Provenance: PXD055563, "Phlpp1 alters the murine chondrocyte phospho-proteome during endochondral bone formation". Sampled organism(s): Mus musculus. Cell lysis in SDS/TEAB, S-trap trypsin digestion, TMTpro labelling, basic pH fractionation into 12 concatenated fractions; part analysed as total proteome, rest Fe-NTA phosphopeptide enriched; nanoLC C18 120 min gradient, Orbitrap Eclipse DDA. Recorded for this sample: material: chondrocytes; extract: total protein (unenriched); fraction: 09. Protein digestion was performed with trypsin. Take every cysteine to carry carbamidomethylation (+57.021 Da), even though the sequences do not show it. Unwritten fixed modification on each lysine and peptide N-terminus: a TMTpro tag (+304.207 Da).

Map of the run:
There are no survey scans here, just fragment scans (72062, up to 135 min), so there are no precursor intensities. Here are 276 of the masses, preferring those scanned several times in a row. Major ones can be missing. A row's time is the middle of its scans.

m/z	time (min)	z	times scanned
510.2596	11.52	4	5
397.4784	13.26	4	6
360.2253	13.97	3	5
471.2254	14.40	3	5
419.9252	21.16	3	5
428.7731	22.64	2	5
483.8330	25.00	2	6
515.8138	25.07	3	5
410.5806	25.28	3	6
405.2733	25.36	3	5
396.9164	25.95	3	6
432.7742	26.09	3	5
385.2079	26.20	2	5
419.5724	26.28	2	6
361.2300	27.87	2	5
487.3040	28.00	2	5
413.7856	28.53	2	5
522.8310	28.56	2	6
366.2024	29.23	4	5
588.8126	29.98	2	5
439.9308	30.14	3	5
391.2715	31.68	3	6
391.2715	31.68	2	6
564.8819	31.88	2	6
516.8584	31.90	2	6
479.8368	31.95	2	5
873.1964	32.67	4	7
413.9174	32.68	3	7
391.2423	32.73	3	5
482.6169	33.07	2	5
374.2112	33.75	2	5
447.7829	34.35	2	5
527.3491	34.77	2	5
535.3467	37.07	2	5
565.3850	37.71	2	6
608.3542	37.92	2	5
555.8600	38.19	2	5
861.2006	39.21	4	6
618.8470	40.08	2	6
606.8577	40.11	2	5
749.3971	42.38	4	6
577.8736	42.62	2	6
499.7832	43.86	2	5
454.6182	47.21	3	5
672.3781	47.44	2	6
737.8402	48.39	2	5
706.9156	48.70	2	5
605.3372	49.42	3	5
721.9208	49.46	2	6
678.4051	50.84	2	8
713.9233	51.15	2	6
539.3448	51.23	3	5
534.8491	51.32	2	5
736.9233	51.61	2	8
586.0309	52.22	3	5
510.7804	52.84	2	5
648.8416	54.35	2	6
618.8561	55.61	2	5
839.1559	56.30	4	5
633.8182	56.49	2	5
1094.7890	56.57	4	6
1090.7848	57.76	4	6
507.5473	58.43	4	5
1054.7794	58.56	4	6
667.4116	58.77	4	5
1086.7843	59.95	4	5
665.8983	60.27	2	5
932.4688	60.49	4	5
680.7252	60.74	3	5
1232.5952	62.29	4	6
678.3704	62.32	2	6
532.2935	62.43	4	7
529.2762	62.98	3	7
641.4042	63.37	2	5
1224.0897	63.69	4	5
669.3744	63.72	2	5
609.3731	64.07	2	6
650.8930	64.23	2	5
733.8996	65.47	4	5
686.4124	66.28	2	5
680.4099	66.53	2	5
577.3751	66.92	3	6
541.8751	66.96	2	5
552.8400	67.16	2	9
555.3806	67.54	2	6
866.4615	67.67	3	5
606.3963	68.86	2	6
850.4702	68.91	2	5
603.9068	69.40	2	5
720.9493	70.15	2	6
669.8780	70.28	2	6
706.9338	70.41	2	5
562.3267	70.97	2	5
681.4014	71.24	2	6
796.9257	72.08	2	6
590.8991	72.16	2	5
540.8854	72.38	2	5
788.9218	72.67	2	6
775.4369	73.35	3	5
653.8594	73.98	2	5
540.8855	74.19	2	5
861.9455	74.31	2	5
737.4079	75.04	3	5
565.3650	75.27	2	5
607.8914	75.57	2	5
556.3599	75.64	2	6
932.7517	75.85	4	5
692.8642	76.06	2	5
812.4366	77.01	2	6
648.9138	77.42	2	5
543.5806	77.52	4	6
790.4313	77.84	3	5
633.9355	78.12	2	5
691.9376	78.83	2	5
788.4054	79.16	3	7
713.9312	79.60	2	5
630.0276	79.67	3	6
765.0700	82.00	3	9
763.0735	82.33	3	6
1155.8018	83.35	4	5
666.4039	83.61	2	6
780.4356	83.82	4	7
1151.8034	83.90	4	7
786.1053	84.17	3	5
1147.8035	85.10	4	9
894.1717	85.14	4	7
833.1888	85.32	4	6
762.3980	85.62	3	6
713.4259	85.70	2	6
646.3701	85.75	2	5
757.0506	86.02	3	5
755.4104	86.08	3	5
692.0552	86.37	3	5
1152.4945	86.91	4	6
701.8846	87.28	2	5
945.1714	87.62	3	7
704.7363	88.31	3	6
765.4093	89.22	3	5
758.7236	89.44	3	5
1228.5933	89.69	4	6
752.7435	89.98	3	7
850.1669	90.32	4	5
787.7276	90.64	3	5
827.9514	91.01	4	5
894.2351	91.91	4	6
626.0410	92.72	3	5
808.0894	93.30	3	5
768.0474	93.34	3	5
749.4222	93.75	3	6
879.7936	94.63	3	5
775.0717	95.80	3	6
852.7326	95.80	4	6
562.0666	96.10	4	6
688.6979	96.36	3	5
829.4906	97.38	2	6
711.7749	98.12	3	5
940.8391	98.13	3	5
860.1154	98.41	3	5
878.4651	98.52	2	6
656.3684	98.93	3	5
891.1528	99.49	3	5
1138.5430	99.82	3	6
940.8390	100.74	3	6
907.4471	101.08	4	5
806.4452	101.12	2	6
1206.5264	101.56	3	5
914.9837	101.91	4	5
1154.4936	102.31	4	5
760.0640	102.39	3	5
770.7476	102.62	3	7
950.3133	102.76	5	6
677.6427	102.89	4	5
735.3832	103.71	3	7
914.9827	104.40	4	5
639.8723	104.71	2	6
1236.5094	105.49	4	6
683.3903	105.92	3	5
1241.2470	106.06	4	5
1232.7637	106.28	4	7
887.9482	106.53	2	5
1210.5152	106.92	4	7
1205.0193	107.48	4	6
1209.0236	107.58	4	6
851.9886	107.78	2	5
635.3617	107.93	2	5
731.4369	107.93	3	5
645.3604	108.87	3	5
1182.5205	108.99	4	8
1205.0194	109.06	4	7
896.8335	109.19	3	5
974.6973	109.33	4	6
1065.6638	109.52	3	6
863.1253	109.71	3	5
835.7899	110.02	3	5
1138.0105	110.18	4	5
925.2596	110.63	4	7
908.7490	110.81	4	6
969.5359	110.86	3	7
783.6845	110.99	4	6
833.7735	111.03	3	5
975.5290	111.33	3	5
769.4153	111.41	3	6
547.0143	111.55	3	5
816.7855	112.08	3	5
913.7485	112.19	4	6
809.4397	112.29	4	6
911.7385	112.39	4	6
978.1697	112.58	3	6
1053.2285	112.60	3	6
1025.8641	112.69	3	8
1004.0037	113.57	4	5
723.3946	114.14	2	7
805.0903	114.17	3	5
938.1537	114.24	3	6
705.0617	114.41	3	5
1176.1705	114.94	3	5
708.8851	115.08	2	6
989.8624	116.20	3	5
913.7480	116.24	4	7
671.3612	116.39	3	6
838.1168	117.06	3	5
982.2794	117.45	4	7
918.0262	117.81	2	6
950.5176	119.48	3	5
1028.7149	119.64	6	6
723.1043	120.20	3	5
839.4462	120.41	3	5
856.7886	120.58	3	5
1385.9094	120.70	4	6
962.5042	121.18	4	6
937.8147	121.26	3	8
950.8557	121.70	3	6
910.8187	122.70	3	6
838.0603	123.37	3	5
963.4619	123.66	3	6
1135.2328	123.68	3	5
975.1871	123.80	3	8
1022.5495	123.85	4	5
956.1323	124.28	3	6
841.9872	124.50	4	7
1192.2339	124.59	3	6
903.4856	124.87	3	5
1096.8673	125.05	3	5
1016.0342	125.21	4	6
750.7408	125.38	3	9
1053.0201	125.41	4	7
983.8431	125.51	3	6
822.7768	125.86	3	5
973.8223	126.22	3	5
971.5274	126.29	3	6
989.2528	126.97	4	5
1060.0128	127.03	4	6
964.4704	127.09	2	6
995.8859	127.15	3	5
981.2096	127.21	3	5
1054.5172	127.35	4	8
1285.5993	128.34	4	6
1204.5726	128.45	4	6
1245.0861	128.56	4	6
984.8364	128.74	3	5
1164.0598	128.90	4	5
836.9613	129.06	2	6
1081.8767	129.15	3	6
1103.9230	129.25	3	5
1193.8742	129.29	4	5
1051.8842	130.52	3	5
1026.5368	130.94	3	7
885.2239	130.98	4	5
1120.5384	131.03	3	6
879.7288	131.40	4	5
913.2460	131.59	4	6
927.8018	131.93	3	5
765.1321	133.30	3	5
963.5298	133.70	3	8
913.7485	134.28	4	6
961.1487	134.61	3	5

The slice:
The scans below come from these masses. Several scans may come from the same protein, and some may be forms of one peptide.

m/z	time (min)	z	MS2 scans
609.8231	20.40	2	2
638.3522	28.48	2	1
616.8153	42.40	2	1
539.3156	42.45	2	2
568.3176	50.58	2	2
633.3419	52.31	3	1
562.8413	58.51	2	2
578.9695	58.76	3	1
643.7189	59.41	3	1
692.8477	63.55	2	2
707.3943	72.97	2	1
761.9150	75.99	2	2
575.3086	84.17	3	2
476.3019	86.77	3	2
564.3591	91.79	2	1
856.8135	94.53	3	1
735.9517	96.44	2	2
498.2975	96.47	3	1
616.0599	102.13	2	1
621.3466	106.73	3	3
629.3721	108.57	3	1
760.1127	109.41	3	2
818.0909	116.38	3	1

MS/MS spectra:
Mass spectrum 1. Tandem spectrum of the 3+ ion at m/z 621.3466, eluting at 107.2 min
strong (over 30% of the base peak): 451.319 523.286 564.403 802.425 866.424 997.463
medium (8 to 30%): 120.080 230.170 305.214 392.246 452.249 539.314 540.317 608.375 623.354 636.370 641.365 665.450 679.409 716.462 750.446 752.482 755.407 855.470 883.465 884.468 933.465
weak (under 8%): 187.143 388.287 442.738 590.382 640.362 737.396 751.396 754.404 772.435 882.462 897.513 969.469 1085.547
Peak annotations: 451.319 is y1 +K | 564.403 is y2 +L | 665.450 is y3 +T | 752.482 is y4 +S | 452.249 is b1 +M(+15.99) | 523.286 is b2 +A | 636.370 is b3 +L | 751.396 is b4 +D | 866.424 is b5 +D | 997.463 is b6 +M | 802.425 is b5-CH4SO | 933.465 is b6-CH4SO | 608.375 is a3 | 969.469 is a6 | 305.214 is tag ion
Peptide: M(+15.99)ALDDMISTLK
Estimated confidence: almost certain
From: T-complex protein 1 subunit gamma (Cct3, P80318)

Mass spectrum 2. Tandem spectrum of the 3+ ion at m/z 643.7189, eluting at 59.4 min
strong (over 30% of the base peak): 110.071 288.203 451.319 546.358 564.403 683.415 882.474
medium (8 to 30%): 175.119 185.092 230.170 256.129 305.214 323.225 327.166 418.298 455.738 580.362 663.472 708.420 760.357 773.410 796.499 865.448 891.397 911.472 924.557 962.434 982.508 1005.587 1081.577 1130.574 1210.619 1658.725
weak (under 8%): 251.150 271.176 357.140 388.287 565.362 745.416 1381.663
Peak annotations: 451.319 is y1 +K | 580.362 is y2 +E | 708.420 is y3 +Q | 1005.587 is y6 +PTV | 418.298 is b1 +I | 546.358 is b2 +Q | 683.415 is b3 +H | 796.499 is b4 +L | 924.557 is b5 +Q | 327.166 is internal-QPT | 110.071 is imm H | 305.214 is tag ion
Peptide: IQHLQPTVQEK
Estimated confidence: almost certain
From: a variant or close relative of 5'-3' exoribonuclease 1 (Xrn1, P97789)

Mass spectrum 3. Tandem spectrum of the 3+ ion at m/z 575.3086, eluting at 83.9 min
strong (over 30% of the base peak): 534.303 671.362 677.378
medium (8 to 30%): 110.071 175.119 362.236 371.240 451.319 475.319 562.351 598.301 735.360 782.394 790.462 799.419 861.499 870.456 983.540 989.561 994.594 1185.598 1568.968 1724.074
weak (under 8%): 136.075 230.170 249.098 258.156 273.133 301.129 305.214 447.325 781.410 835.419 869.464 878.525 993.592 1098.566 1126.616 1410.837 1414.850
Peak annotations: 175.119 is y1 +R | 598.301 is y4 +YLM(+15.99) | 735.360 is y5 +H | 362.236 is b1 +G | 475.319 is b2 +I | 562.351 is b3 +S | 677.378 is b4 +D | 790.462 is b5 +L | 861.499 is b6 +A | 989.561 is b7 +Q | 1126.616 is b8 +H | 258.156 is y2-CH4SO | 371.240 is y3-CH4SO | 534.303 is y4-CH4SO | 671.362 is y5-CH4SO | 799.419 is y6-CH4SO | 870.456 is y7-CH4SO | 983.540 is y8-CH4SO | 1098.566 is y9-CH4SO | 1185.598 is y10-CH4SO | 447.325 is a2 | 273.133 is internal-HY-CO | 301.129 is internal-HY | 110.071 is imm H | 136.075 is imm Y | 305.214 is tag ion
Peptide: GISDLAQHYLM(+15.99)R
Estimated confidence: almost certain
From: T-complex protein 1 subunit gamma (Cct3, P80318)

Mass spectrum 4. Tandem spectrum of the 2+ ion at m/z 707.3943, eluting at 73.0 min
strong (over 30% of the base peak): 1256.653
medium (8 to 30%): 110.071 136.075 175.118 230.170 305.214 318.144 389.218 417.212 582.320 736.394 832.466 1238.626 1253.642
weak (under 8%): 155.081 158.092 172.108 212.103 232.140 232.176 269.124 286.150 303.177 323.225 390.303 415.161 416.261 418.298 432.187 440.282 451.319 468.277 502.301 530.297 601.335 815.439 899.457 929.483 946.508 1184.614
Peak annotations: 175.118 is y1 +R | 232.140 is y2 +G | 303.177 is y3 +A | 416.261 is y4 +L | 832.466 is y8 | 946.508 is y9 +N | 468.277 is b1 +Y | 582.320 is b2 +N | 736.394 is b4 +PG | 899.457 is b5 +Y | 158.092 is y1-NH3 | 286.150 is y3-NH3 | 815.439 is y8-NH3 | 929.483 is y9-NH3 | 440.282 is a1 | 269.124 is internal-NPG | 318.144 is internal-PGY | 417.212 is internal-PGYV | 432.187 is internal-NPGY | 530.297 is internal-PGYVL | 601.335 is internal-PGYVLA | 136.075 is imm Y | 305.214 is tag ion
Peptide: YNPGYVLAGR
Estimated confidence: almost certain
From: 5'-3' exoribonuclease 1 (Xrn1, P97789)

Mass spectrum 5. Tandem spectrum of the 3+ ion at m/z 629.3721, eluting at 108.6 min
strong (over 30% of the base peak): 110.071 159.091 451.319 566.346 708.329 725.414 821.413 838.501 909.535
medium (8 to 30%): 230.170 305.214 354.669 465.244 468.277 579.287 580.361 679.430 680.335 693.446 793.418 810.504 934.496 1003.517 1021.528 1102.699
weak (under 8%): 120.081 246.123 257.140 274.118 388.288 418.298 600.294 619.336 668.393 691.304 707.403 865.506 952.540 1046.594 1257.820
Peak annotations: 451.319 is y1 +K | 580.361 is y2 +E | 693.446 is y3 +L | 468.277 is b1 +Y | 668.393 is b3 +LS | 725.414 is b4 +G | 838.501 is b5 +I | 909.535 is b6 +A | 1046.594 is b7 +H | 707.403 is b4-H2O | 810.504 is a5 | 110.071 is imm H | 120.081 is imm F | 305.214 is tag ion
Peptide: YLSGIAHFLEK
Estimated confidence: almost certain
From: Mitochondrial-processing peptidase subunit alpha (Pmpca, Q9DC61)
Likely also present: CNEIISWLDK, charge 3, m/z 629.35; its peaks: 566.346 is y2 | 579.287 is b2 | 679.430 is y3 | 708.329 is b3 | 821.413 is b4 | 865.506 is y4 | 934.496 is b5 | 952.540 is y5 | 1021.528 is b6

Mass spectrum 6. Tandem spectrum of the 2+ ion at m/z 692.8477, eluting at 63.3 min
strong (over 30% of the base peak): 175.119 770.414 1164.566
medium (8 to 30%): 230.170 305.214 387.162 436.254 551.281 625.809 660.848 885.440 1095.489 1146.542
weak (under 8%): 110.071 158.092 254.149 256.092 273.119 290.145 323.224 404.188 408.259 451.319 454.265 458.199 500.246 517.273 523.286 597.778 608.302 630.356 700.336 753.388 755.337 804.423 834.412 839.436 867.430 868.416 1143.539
Peak annotations: 175.119 is y1 +R | 290.145 is y2 +D | 404.188 is y3 +N | 517.273 is y4 +L | 630.356 is y5 +L | 834.412 is y7 +GM(+15.99) | 436.254 is b1 +M | 551.281 is b2 +N(+0.98) | 608.302 is b3 +G | 755.337 is b4 +M(+15.99) | 868.416 is b5 +L | 158.092 is y1-NH3 | 273.119 is y2-NH3 | 387.162 is y3-NH3 | 500.246 is y4-NH3 | 770.414 is y7-CH4SO | 885.440 is y8-CH4SO | 804.423 is b5-CH4SO | 408.259 is a1 | 523.286 is a2 | 660.848 is parent-CH4SO(2+) | 305.214 is tag ion
Peptide: MN(+0.98)GM(+15.99)LLNDR
Estimated confidence: almost certain
From: Polyadenylate-binding protein 1 (Pabpc1, P29341) (or a close relative)

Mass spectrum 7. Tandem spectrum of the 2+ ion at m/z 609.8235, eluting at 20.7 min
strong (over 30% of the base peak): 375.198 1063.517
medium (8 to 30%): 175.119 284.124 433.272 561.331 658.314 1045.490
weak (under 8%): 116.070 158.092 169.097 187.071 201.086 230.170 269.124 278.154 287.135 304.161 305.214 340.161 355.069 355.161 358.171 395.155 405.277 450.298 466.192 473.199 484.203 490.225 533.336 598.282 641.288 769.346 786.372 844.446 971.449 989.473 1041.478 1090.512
Peak annotations: 175.119 is y1 +R | 304.161 is y2 +E | 375.198 is y3 +A | 490.225 is y4 +D | 658.314 is y6 +PA | 786.372 is y7 +Q | 433.272 is b1 +Q | 561.331 is b2 +Q | 844.446 is b5 +PAD | 158.092 is y1-NH3 | 287.135 is y2-NH3 | 358.171 is y3-NH3 | 473.199 is y4-NH3 | 641.288 is y6-NH3 | 769.346 is y7-NH3 | 405.277 is a1 | 533.336 is a2 | 169.097 is internal-PA | 187.071 is internal-AD | 201.086 is internal-AE | 284.124 is internal-PAD | 355.161 is internal-PADA | 484.203 is internal-PADAE | 305.214 is tag ion
Peptide: QQPADAER
Estimated confidence: almost certain
From: Polyadenylate-binding protein 1 (Pabpc1, P29341) (or a close relative)

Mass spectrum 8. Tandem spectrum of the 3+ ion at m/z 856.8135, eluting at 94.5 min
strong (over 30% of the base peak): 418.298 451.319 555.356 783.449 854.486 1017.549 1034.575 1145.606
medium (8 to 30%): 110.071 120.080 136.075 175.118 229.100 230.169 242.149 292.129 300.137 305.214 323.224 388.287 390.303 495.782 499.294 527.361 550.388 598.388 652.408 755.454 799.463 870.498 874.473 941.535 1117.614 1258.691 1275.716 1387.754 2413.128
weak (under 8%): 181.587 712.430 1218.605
Peak annotations: 451.319 is y1 +K | 598.388 is y2 +F | 712.430 is y3 +N | 799.463 is y4 +S | 870.498 is y5 +A | 941.535 is y6 +A | 418.298 is b1 +I | 555.356 is b2 +H | 652.408 is b3 +P | 783.449 is b4 +M | 854.486 is b5 +A | 1017.549 is b6 +Y | 1145.606 is b7 +Q | 1258.691 is b8 +L | 390.303 is a1 | 527.361 is a2 | 755.454 is a4 | 1117.614 is a7 | 229.100 is internal-PM | 242.149 is internal-QL | 292.129 is internal-YQ | 300.137 is internal-PMA | 110.071 is imm H | 120.080 is imm F | 136.075 is imm Y | 305.214 is tag ion
Peptide: IHPMAYQLQLQAASNFK
Estimated confidence: almost certain
From: Casein kinase II subunit beta (Csnk2b, P67871)

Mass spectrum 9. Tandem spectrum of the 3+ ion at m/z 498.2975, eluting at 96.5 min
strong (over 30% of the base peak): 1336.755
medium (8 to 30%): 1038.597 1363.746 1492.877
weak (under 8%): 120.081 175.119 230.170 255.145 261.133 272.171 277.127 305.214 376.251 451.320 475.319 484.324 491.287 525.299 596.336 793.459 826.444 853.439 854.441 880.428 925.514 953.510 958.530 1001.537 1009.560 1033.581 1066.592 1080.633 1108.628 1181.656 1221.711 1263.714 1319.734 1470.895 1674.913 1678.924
Peak annotations: 175.119 is y1 +R | 272.171 is y2 +P | 484.324 is y4 +VI | 376.251 is b1 +A | 475.319 is b2 +V | 1009.560 is b7 | 1108.628 is b8 +V | 1221.711 is b9 +I | 255.145 is y2-NH3 | 1001.537 is y9-NH3 | 1080.633 is a8 | 1492.877 is parent | 305.214 is tag ion
Peptide: AVAQALEVIPR and a sodium ion in place of a proton (+21.982 Da), position not fixed by the fragments
Estimated confidence: about even
From: T-complex protein 1 subunit gamma (Cct3, P80318), if the peptide is right

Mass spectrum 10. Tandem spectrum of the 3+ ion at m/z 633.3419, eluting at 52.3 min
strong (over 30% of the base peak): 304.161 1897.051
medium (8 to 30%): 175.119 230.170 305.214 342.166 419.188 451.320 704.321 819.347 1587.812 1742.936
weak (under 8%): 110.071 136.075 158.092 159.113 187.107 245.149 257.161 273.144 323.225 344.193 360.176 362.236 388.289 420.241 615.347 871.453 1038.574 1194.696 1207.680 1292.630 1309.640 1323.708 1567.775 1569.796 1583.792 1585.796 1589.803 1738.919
Peak annotations: 175.119 is y1 +R | 304.161 is y2 +E | 419.188 is y3 +D | 704.321 is y6 +GID | 819.347 is y7 +D | 1194.696 is b5 | 158.092 is y1-NH3 | 305.214 is tag ion
Peptide: KNLDDGIDDER
Estimated confidence: almost certain
From: Polyadenylate-binding protein 1 (Pabpc1, P29341)

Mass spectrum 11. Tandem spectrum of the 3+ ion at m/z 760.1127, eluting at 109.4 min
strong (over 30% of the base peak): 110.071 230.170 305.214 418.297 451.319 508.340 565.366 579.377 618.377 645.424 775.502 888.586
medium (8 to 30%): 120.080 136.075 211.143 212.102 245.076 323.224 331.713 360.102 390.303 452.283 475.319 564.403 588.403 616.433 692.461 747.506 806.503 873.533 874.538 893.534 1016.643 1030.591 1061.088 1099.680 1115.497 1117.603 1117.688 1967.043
Peak annotations: 451.319 is y1 +K | 508.340 is y2 +G | 579.377 is y3 +A | 692.461 is y4 +L | 806.503 is y5 +N | 893.534 is y6 +S | 1030.591 is y7 +H | 418.297 is b1 +L | 565.366 is b2 +F | 775.502 is b4 +PL | 888.586 is b5 +I | 1016.643 is b6 +Q | 1117.688 is b7 +T | 1099.680 is b7-H2O | 390.303 is a1 | 747.506 is a4 | 211.143 is internal-PL | 452.283 is internal-PLIQ | 110.071 is imm H | 120.080 is imm F | 305.214 is tag ion
Peptide: LFPLIQTMHSNLAGK
Estimated confidence: almost certain
From: a variant or close relative of Polyadenylate-binding protein 1 (Pabpc1, P29341)

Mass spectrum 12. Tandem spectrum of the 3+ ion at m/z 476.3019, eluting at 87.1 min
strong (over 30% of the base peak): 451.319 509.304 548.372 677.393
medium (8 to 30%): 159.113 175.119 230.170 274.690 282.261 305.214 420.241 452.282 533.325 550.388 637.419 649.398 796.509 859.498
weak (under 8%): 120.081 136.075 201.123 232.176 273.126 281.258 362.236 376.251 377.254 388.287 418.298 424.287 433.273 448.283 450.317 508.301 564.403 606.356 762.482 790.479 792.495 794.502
Peak annotations: 451.319 is y1 +K | 550.388 is y2 +V | 637.419 is y3 +S | 452.282 is b1 +F | 509.304 is b2 +G | 606.356 is b3 +P | 677.393 is b4 +A | 790.479 is b5 +L | 859.498 is b6-H2O | 424.287 is a1 | 649.398 is a4 | 762.482 is a5 | 201.123 is internal-LS | 120.081 is imm F | 305.214 is tag ion
Peptide: FGPALSVK
Estimated confidence: almost certain
From: Polyadenylate-binding protein 1 (Pabpc1, P29341)

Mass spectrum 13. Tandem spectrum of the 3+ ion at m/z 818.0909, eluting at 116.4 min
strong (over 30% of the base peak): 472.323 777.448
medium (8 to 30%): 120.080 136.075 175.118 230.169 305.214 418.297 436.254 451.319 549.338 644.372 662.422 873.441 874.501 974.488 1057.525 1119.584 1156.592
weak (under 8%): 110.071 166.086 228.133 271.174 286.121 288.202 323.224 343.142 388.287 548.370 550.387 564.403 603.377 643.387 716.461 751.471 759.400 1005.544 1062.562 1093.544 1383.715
Peak annotations: 175.118 is y1 +R | 288.202 is y2 +L | 472.323 is y4 +AI | 644.372 is y6 +GN(+0.98) | 759.400 is y7 +D | 873.441 is y8 +N | 974.488 is y9 +T | 436.254 is b1 +M | 549.338 is b2 +L | 662.422 is b3 +L | 777.448 is b4 +D | 874.501 is b5 +P | 1005.544 is b6 +M | 1062.562 is b7 +G | 1119.584 is b8 +G | 271.174 is y2-NH3 | 1057.525 is y10-CH4SO | 1156.592 is y11-CH4SO | 1383.715 is y14-CH4SO | 228.133 is internal-GGI | 286.121 is internal-PMG | 343.142 is internal-PMGG | 305.214 is tag ion
Peptide: MLLDPMGGIVM(+15.99)TNDGN(+0.98)AILR
Estimated confidence: almost certain
From: T-complex protein 1 subunit gamma (Cct3, P80318)

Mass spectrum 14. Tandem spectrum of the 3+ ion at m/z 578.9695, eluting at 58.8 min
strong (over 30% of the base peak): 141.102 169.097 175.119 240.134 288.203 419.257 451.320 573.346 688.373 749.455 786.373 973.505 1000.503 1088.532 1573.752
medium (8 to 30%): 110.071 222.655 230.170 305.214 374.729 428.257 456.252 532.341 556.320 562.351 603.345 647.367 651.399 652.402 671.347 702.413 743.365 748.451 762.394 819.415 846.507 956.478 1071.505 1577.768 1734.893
Peak annotations: 175.119 is y1 +R | 288.203 is y2 +L | 222.655 is y3(2+) +R | 573.346 is y4 +E | 688.373 is y5 +D | 973.505 is y8 +GID | 1088.532 is y9 +D | 419.257 is b1 +N | 532.341 is b2 +L | 647.367 is b3 +D | 762.394 is b4 +D | 819.415 is b5 +G | 556.320 is y4-NH3 | 671.347 is y5-NH3 | 786.373 is y6-NH3 | 956.478 is y8-NH3 | 1071.505 is y9-NH3 | 1734.893 is parent | 305.214 is tag ion
Peptide: NLDDGIDDERLR
Estimated confidence: almost certain
From: Polyadenylate-binding protein 1 (Pabpc1, P29341)

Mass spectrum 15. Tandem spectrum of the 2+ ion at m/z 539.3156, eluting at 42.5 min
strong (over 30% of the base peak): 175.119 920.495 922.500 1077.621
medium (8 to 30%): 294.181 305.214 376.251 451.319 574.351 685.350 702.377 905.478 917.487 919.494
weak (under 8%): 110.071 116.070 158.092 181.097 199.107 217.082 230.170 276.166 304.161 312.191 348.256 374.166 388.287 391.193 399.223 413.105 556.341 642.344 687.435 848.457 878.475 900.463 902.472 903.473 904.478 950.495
Peak annotations: 175.119 is y1 +R | 304.161 is y2 +E | 391.193 is y3 +S | 702.377 is y6 +PTI | 376.251 is b1 +A | 574.351 is b3 +PT | 687.435 is b4 +I | 158.092 is y1-NH3 | 374.166 is y3-NH3 | 685.350 is y6-NH3 | 556.341 is b3-H2O | 348.256 is a1 | 1077.621 is parent | 294.181 is internal-PTI-H2O | 312.191 is internal-PTI | 399.223 is internal-PTIS | 305.214 is tag ion
Peptide: APTISER
Estimated confidence: almost certain
From: Serine/threonine-protein kinase OSR1 (Oxsr1, Q6P9R2)

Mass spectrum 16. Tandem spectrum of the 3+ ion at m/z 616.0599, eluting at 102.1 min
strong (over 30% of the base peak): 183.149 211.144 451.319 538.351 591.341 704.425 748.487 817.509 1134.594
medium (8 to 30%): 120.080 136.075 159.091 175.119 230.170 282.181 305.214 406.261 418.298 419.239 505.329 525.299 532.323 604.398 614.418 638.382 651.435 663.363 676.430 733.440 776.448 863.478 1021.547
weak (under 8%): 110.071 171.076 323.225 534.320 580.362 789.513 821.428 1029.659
Peak annotations: 451.319 is y1 +K | 538.351 is y2 +S | 651.435 is y3 +I | 748.487 is y4 +P | 1029.659 is y7 +PLA | 406.261 is b1 +T | 534.320 is b2 +Q | 591.341 is b3 +G | 704.425 is b4 +I | 817.509 is b5 +I | 676.430 is a4 | 789.513 is a5 | 183.149 is internal-IP-CO | 211.144 is internal-IP | 282.181 is internal-PLA | 305.214 is tag ion
Peptide: TQGIIPLAPISK
Estimated confidence: almost certain
From: Integrator complex subunit 13 (IntS13, Q8QZV7)

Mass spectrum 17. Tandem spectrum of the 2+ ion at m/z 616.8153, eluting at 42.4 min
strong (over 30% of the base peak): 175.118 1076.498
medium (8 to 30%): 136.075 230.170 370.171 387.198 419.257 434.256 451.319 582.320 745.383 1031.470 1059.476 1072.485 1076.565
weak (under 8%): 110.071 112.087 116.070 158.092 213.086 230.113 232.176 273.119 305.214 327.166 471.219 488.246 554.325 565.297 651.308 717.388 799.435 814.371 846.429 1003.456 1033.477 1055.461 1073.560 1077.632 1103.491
Peak annotations: 175.118 is y1 +R | 387.198 is y3 +PD | 488.246 is y4 +T | 651.308 is y5 +Y | 814.371 is y6 +Y | 419.257 is b1 +N | 582.320 is b2 +Y | 745.383 is b3 +Y | 846.429 is b4 +T | 158.092 is y1-NH3 | 273.119 is y2-NH3 | 370.171 is y3-NH3 | 471.219 is y4-NH3 | 565.297 is b2-NH3 | 554.325 is a2 | 717.388 is a3 | 213.086 is internal-PD | 112.087 is imm R-NH3 | 136.075 is imm Y | 305.214 is tag ion
Peptide: NYYTPDR
Estimated confidence: almost certain
From: Mitochondrial-processing peptidase subunit alpha (Pmpca, Q9DC61)

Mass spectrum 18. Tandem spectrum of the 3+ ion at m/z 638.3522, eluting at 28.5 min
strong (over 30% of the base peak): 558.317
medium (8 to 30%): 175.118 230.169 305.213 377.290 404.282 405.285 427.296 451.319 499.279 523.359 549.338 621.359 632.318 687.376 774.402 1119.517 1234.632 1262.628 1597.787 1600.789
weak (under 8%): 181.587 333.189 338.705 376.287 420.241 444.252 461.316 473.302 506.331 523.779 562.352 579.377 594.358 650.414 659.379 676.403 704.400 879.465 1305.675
Peak annotations: 451.319 is y1 +K | 579.377 is y2 +Q | 650.414 is y3 +A | 461.316 is b1 +R | 704.400 is b3 +NE | 523.779 is b7(2+) | 1262.628 is b9 +SE | 562.352 is y2-NH3 | 687.376 is b3-NH3 | 774.402 is b4-NH3 | 676.403 is a3 | 1234.632 is a9 | 305.213 is tag ion
Peptide: RNESPGTSEAQK with an M+1 precursor
Estimated confidence: almost certain
From: 5'-3' exoribonuclease 1 (Xrn1, P97789)

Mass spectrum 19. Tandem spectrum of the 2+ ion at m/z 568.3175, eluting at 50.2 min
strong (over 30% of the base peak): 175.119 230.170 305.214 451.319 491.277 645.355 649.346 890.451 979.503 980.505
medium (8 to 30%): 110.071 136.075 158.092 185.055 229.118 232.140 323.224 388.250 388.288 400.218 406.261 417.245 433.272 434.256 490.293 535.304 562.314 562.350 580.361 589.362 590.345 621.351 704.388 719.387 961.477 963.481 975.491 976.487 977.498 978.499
Peak annotations: 175.119 is y1 +R | 417.245 is y3 +LE | 645.355 is y5 +VE | 491.277 is b2 +AD | 590.345 is b3 +V | 719.387 is b4 +E | 158.092 is y1-NH3 | 400.218 is y3-NH3 | 562.350 is a3 | 305.214 is tag ion
Peptide: ADVELER
Estimated confidence: almost certain
From: Rapamycin-insensitive companion of mTOR (Rictor, Q6QI06)

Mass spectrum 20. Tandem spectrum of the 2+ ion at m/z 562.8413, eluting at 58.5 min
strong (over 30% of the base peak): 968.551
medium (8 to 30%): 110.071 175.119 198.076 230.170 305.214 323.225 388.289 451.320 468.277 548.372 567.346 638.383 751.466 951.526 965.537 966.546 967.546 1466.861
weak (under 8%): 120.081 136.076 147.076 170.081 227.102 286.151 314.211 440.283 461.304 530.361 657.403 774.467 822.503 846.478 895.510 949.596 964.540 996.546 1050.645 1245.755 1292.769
Peak annotations: 175.119 is y1 +R | 657.403 is y6 | 468.277 is b1 +Y | 567.346 is b2 +V | 638.383 is b3 +A | 751.466 is b4 +L | 822.503 is b5 +A | 286.151 is y2-NH3 | 440.283 is a1 | 136.076 is imm Y | 305.214 is tag ion
Peptide: YVALAQR
Estimated confidence: almost certain
From: Polyadenylate-binding protein 1 (Pabpc1, P29341) (or a close relative)

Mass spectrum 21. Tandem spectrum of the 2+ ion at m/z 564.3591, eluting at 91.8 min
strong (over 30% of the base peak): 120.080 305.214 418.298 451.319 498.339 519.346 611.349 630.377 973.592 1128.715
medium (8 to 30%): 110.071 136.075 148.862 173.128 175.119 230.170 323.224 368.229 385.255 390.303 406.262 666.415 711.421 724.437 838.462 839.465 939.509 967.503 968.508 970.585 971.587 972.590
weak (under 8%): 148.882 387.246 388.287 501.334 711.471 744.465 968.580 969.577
Peak annotations: none
Peptide: no confident match

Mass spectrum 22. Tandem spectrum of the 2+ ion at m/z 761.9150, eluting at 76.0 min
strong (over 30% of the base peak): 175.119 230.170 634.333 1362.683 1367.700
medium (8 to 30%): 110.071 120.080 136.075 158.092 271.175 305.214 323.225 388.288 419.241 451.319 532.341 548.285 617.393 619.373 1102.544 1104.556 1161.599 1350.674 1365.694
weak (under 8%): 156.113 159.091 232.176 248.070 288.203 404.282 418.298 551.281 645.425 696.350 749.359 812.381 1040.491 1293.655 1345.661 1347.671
Peak annotations: 175.119 is y1 +R | 288.203 is y2 +L | 634.333 is y5 +SCV | 749.359 is y6 +D | 1161.599 is y10 | 532.341 is b3 +GGI | 645.425 is b4 +I | 158.092 is y1-NH3 | 271.175 is y2-NH3 | 305.214 is tag ion
Peptide: GGIIEDSCVLR
Estimated confidence: almost certain
From: T-complex protein 1 subunit gamma (Cct3, P80318)

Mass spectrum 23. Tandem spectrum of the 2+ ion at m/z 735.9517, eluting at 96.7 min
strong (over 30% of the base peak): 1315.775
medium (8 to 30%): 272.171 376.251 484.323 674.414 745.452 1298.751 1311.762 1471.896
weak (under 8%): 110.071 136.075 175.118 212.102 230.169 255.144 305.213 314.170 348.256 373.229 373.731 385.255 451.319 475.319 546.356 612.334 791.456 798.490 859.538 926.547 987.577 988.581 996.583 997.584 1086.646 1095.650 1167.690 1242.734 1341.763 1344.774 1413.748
Peak annotations: 175.118 is y1 +R | 272.171 is y2 +P | 385.255 is y3 +I | 484.323 is y4 +V | 996.583 is y9 | 1095.650 is y10 +V | 376.251 is b1 +A | 475.319 is b2 +V | 546.356 is b3 +A | 674.414 is b4 +Q | 745.452 is b5 +A | 987.577 is b7 +LE | 1086.646 is b8 +V | 255.144 is y2-NH3 | 348.256 is a1 | 314.170 is internal-ALE | 305.213 is tag ion
Peptide: AVAQALEVIPR
Estimated confidence: almost certain
From: T-complex protein 1 subunit gamma (Cct3, P80318)

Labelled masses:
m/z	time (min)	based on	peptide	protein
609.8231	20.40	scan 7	QQPADAER	Pabpc1 (or a close relative)
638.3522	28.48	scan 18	RNESPGTSEAQK with an M+1 precursor	Xrn1
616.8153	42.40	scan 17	NYYTPDR	Pmpca
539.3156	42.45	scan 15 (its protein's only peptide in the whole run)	APTISER	Oxsr1 (rests on one peptide)
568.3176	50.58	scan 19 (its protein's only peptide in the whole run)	ADVELER	Rictor (rests on one peptide)
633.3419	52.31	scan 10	KNLDDGIDDER	Pabpc1
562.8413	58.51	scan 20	YVALAQR	Pabpc1 (or a close relative)
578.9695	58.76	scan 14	NLDDGIDDERLR	Pabpc1
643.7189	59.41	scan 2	IQHLQPTVQEK	a variant or close relative of Xrn1
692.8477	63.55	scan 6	MN(+0.98)GM(+15.99)LLNDR	Pabpc1 (or a close relative)
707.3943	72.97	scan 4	YNPGYVLAGR	Xrn1
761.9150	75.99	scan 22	GGIIEDSCVLR	Cct3
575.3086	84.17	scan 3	GISDLAQHYLM(+15.99)R	Cct3
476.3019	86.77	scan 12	FGPALSVK	Pabpc1
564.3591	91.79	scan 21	unknown	-
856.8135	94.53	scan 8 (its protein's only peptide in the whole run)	IHPMAYQLQLQAASNFK	Csnk2b (rests on one peptide)
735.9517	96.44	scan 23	AVAQALEVIPR	Cct3
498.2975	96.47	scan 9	AVAQALEVIPR, carrying a sodium ion in place of a proton (+21.982 Da) at an undetermined site (only a guess)	Cct3, if the peptide is right
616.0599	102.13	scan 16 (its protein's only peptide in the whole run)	TQGIIPLAPISK	IntS13 (rests on one peptide)
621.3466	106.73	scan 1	M(+15.99)ALDDMISTLK	Cct3
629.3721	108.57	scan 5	YLSGIAHFLEK	Pmpca
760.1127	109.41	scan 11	LFPLIQTMHSNLAGK	a variant or close relative of Pabpc1
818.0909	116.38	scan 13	MLLDPMGGIVM(+15.99)TNDGN(+0.98)AILR	Cct3

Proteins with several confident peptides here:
- Scans 1, 3, 13, 22 and 23: 5 peptides of T-complex protein 1 subunit gamma (Cct3, P80318). These scans cover residues 49-68, 128-138, 206-216, 295-306 and 439-449 of its 545 residues. Scan 9 may belong here too.
- Scans 2, 4 and 18: 3 peptides of 5'-3' exoribonuclease 1 (Xrn1, P97789) or of its close relatives.
- Scans 5 and 17: 2 peptides of Mitochondrial-processing peptidase subunit alpha (Pmpca, Q9DC61). These scans cover residues 103-113 and 243-249 of its 524 residues.
- Scans 6, 7, 10, 11, 12, 14 and 20: 7 peptides of Polyadenylate-binding protein 1 (Pabpc1, P29341) or of its close relatives.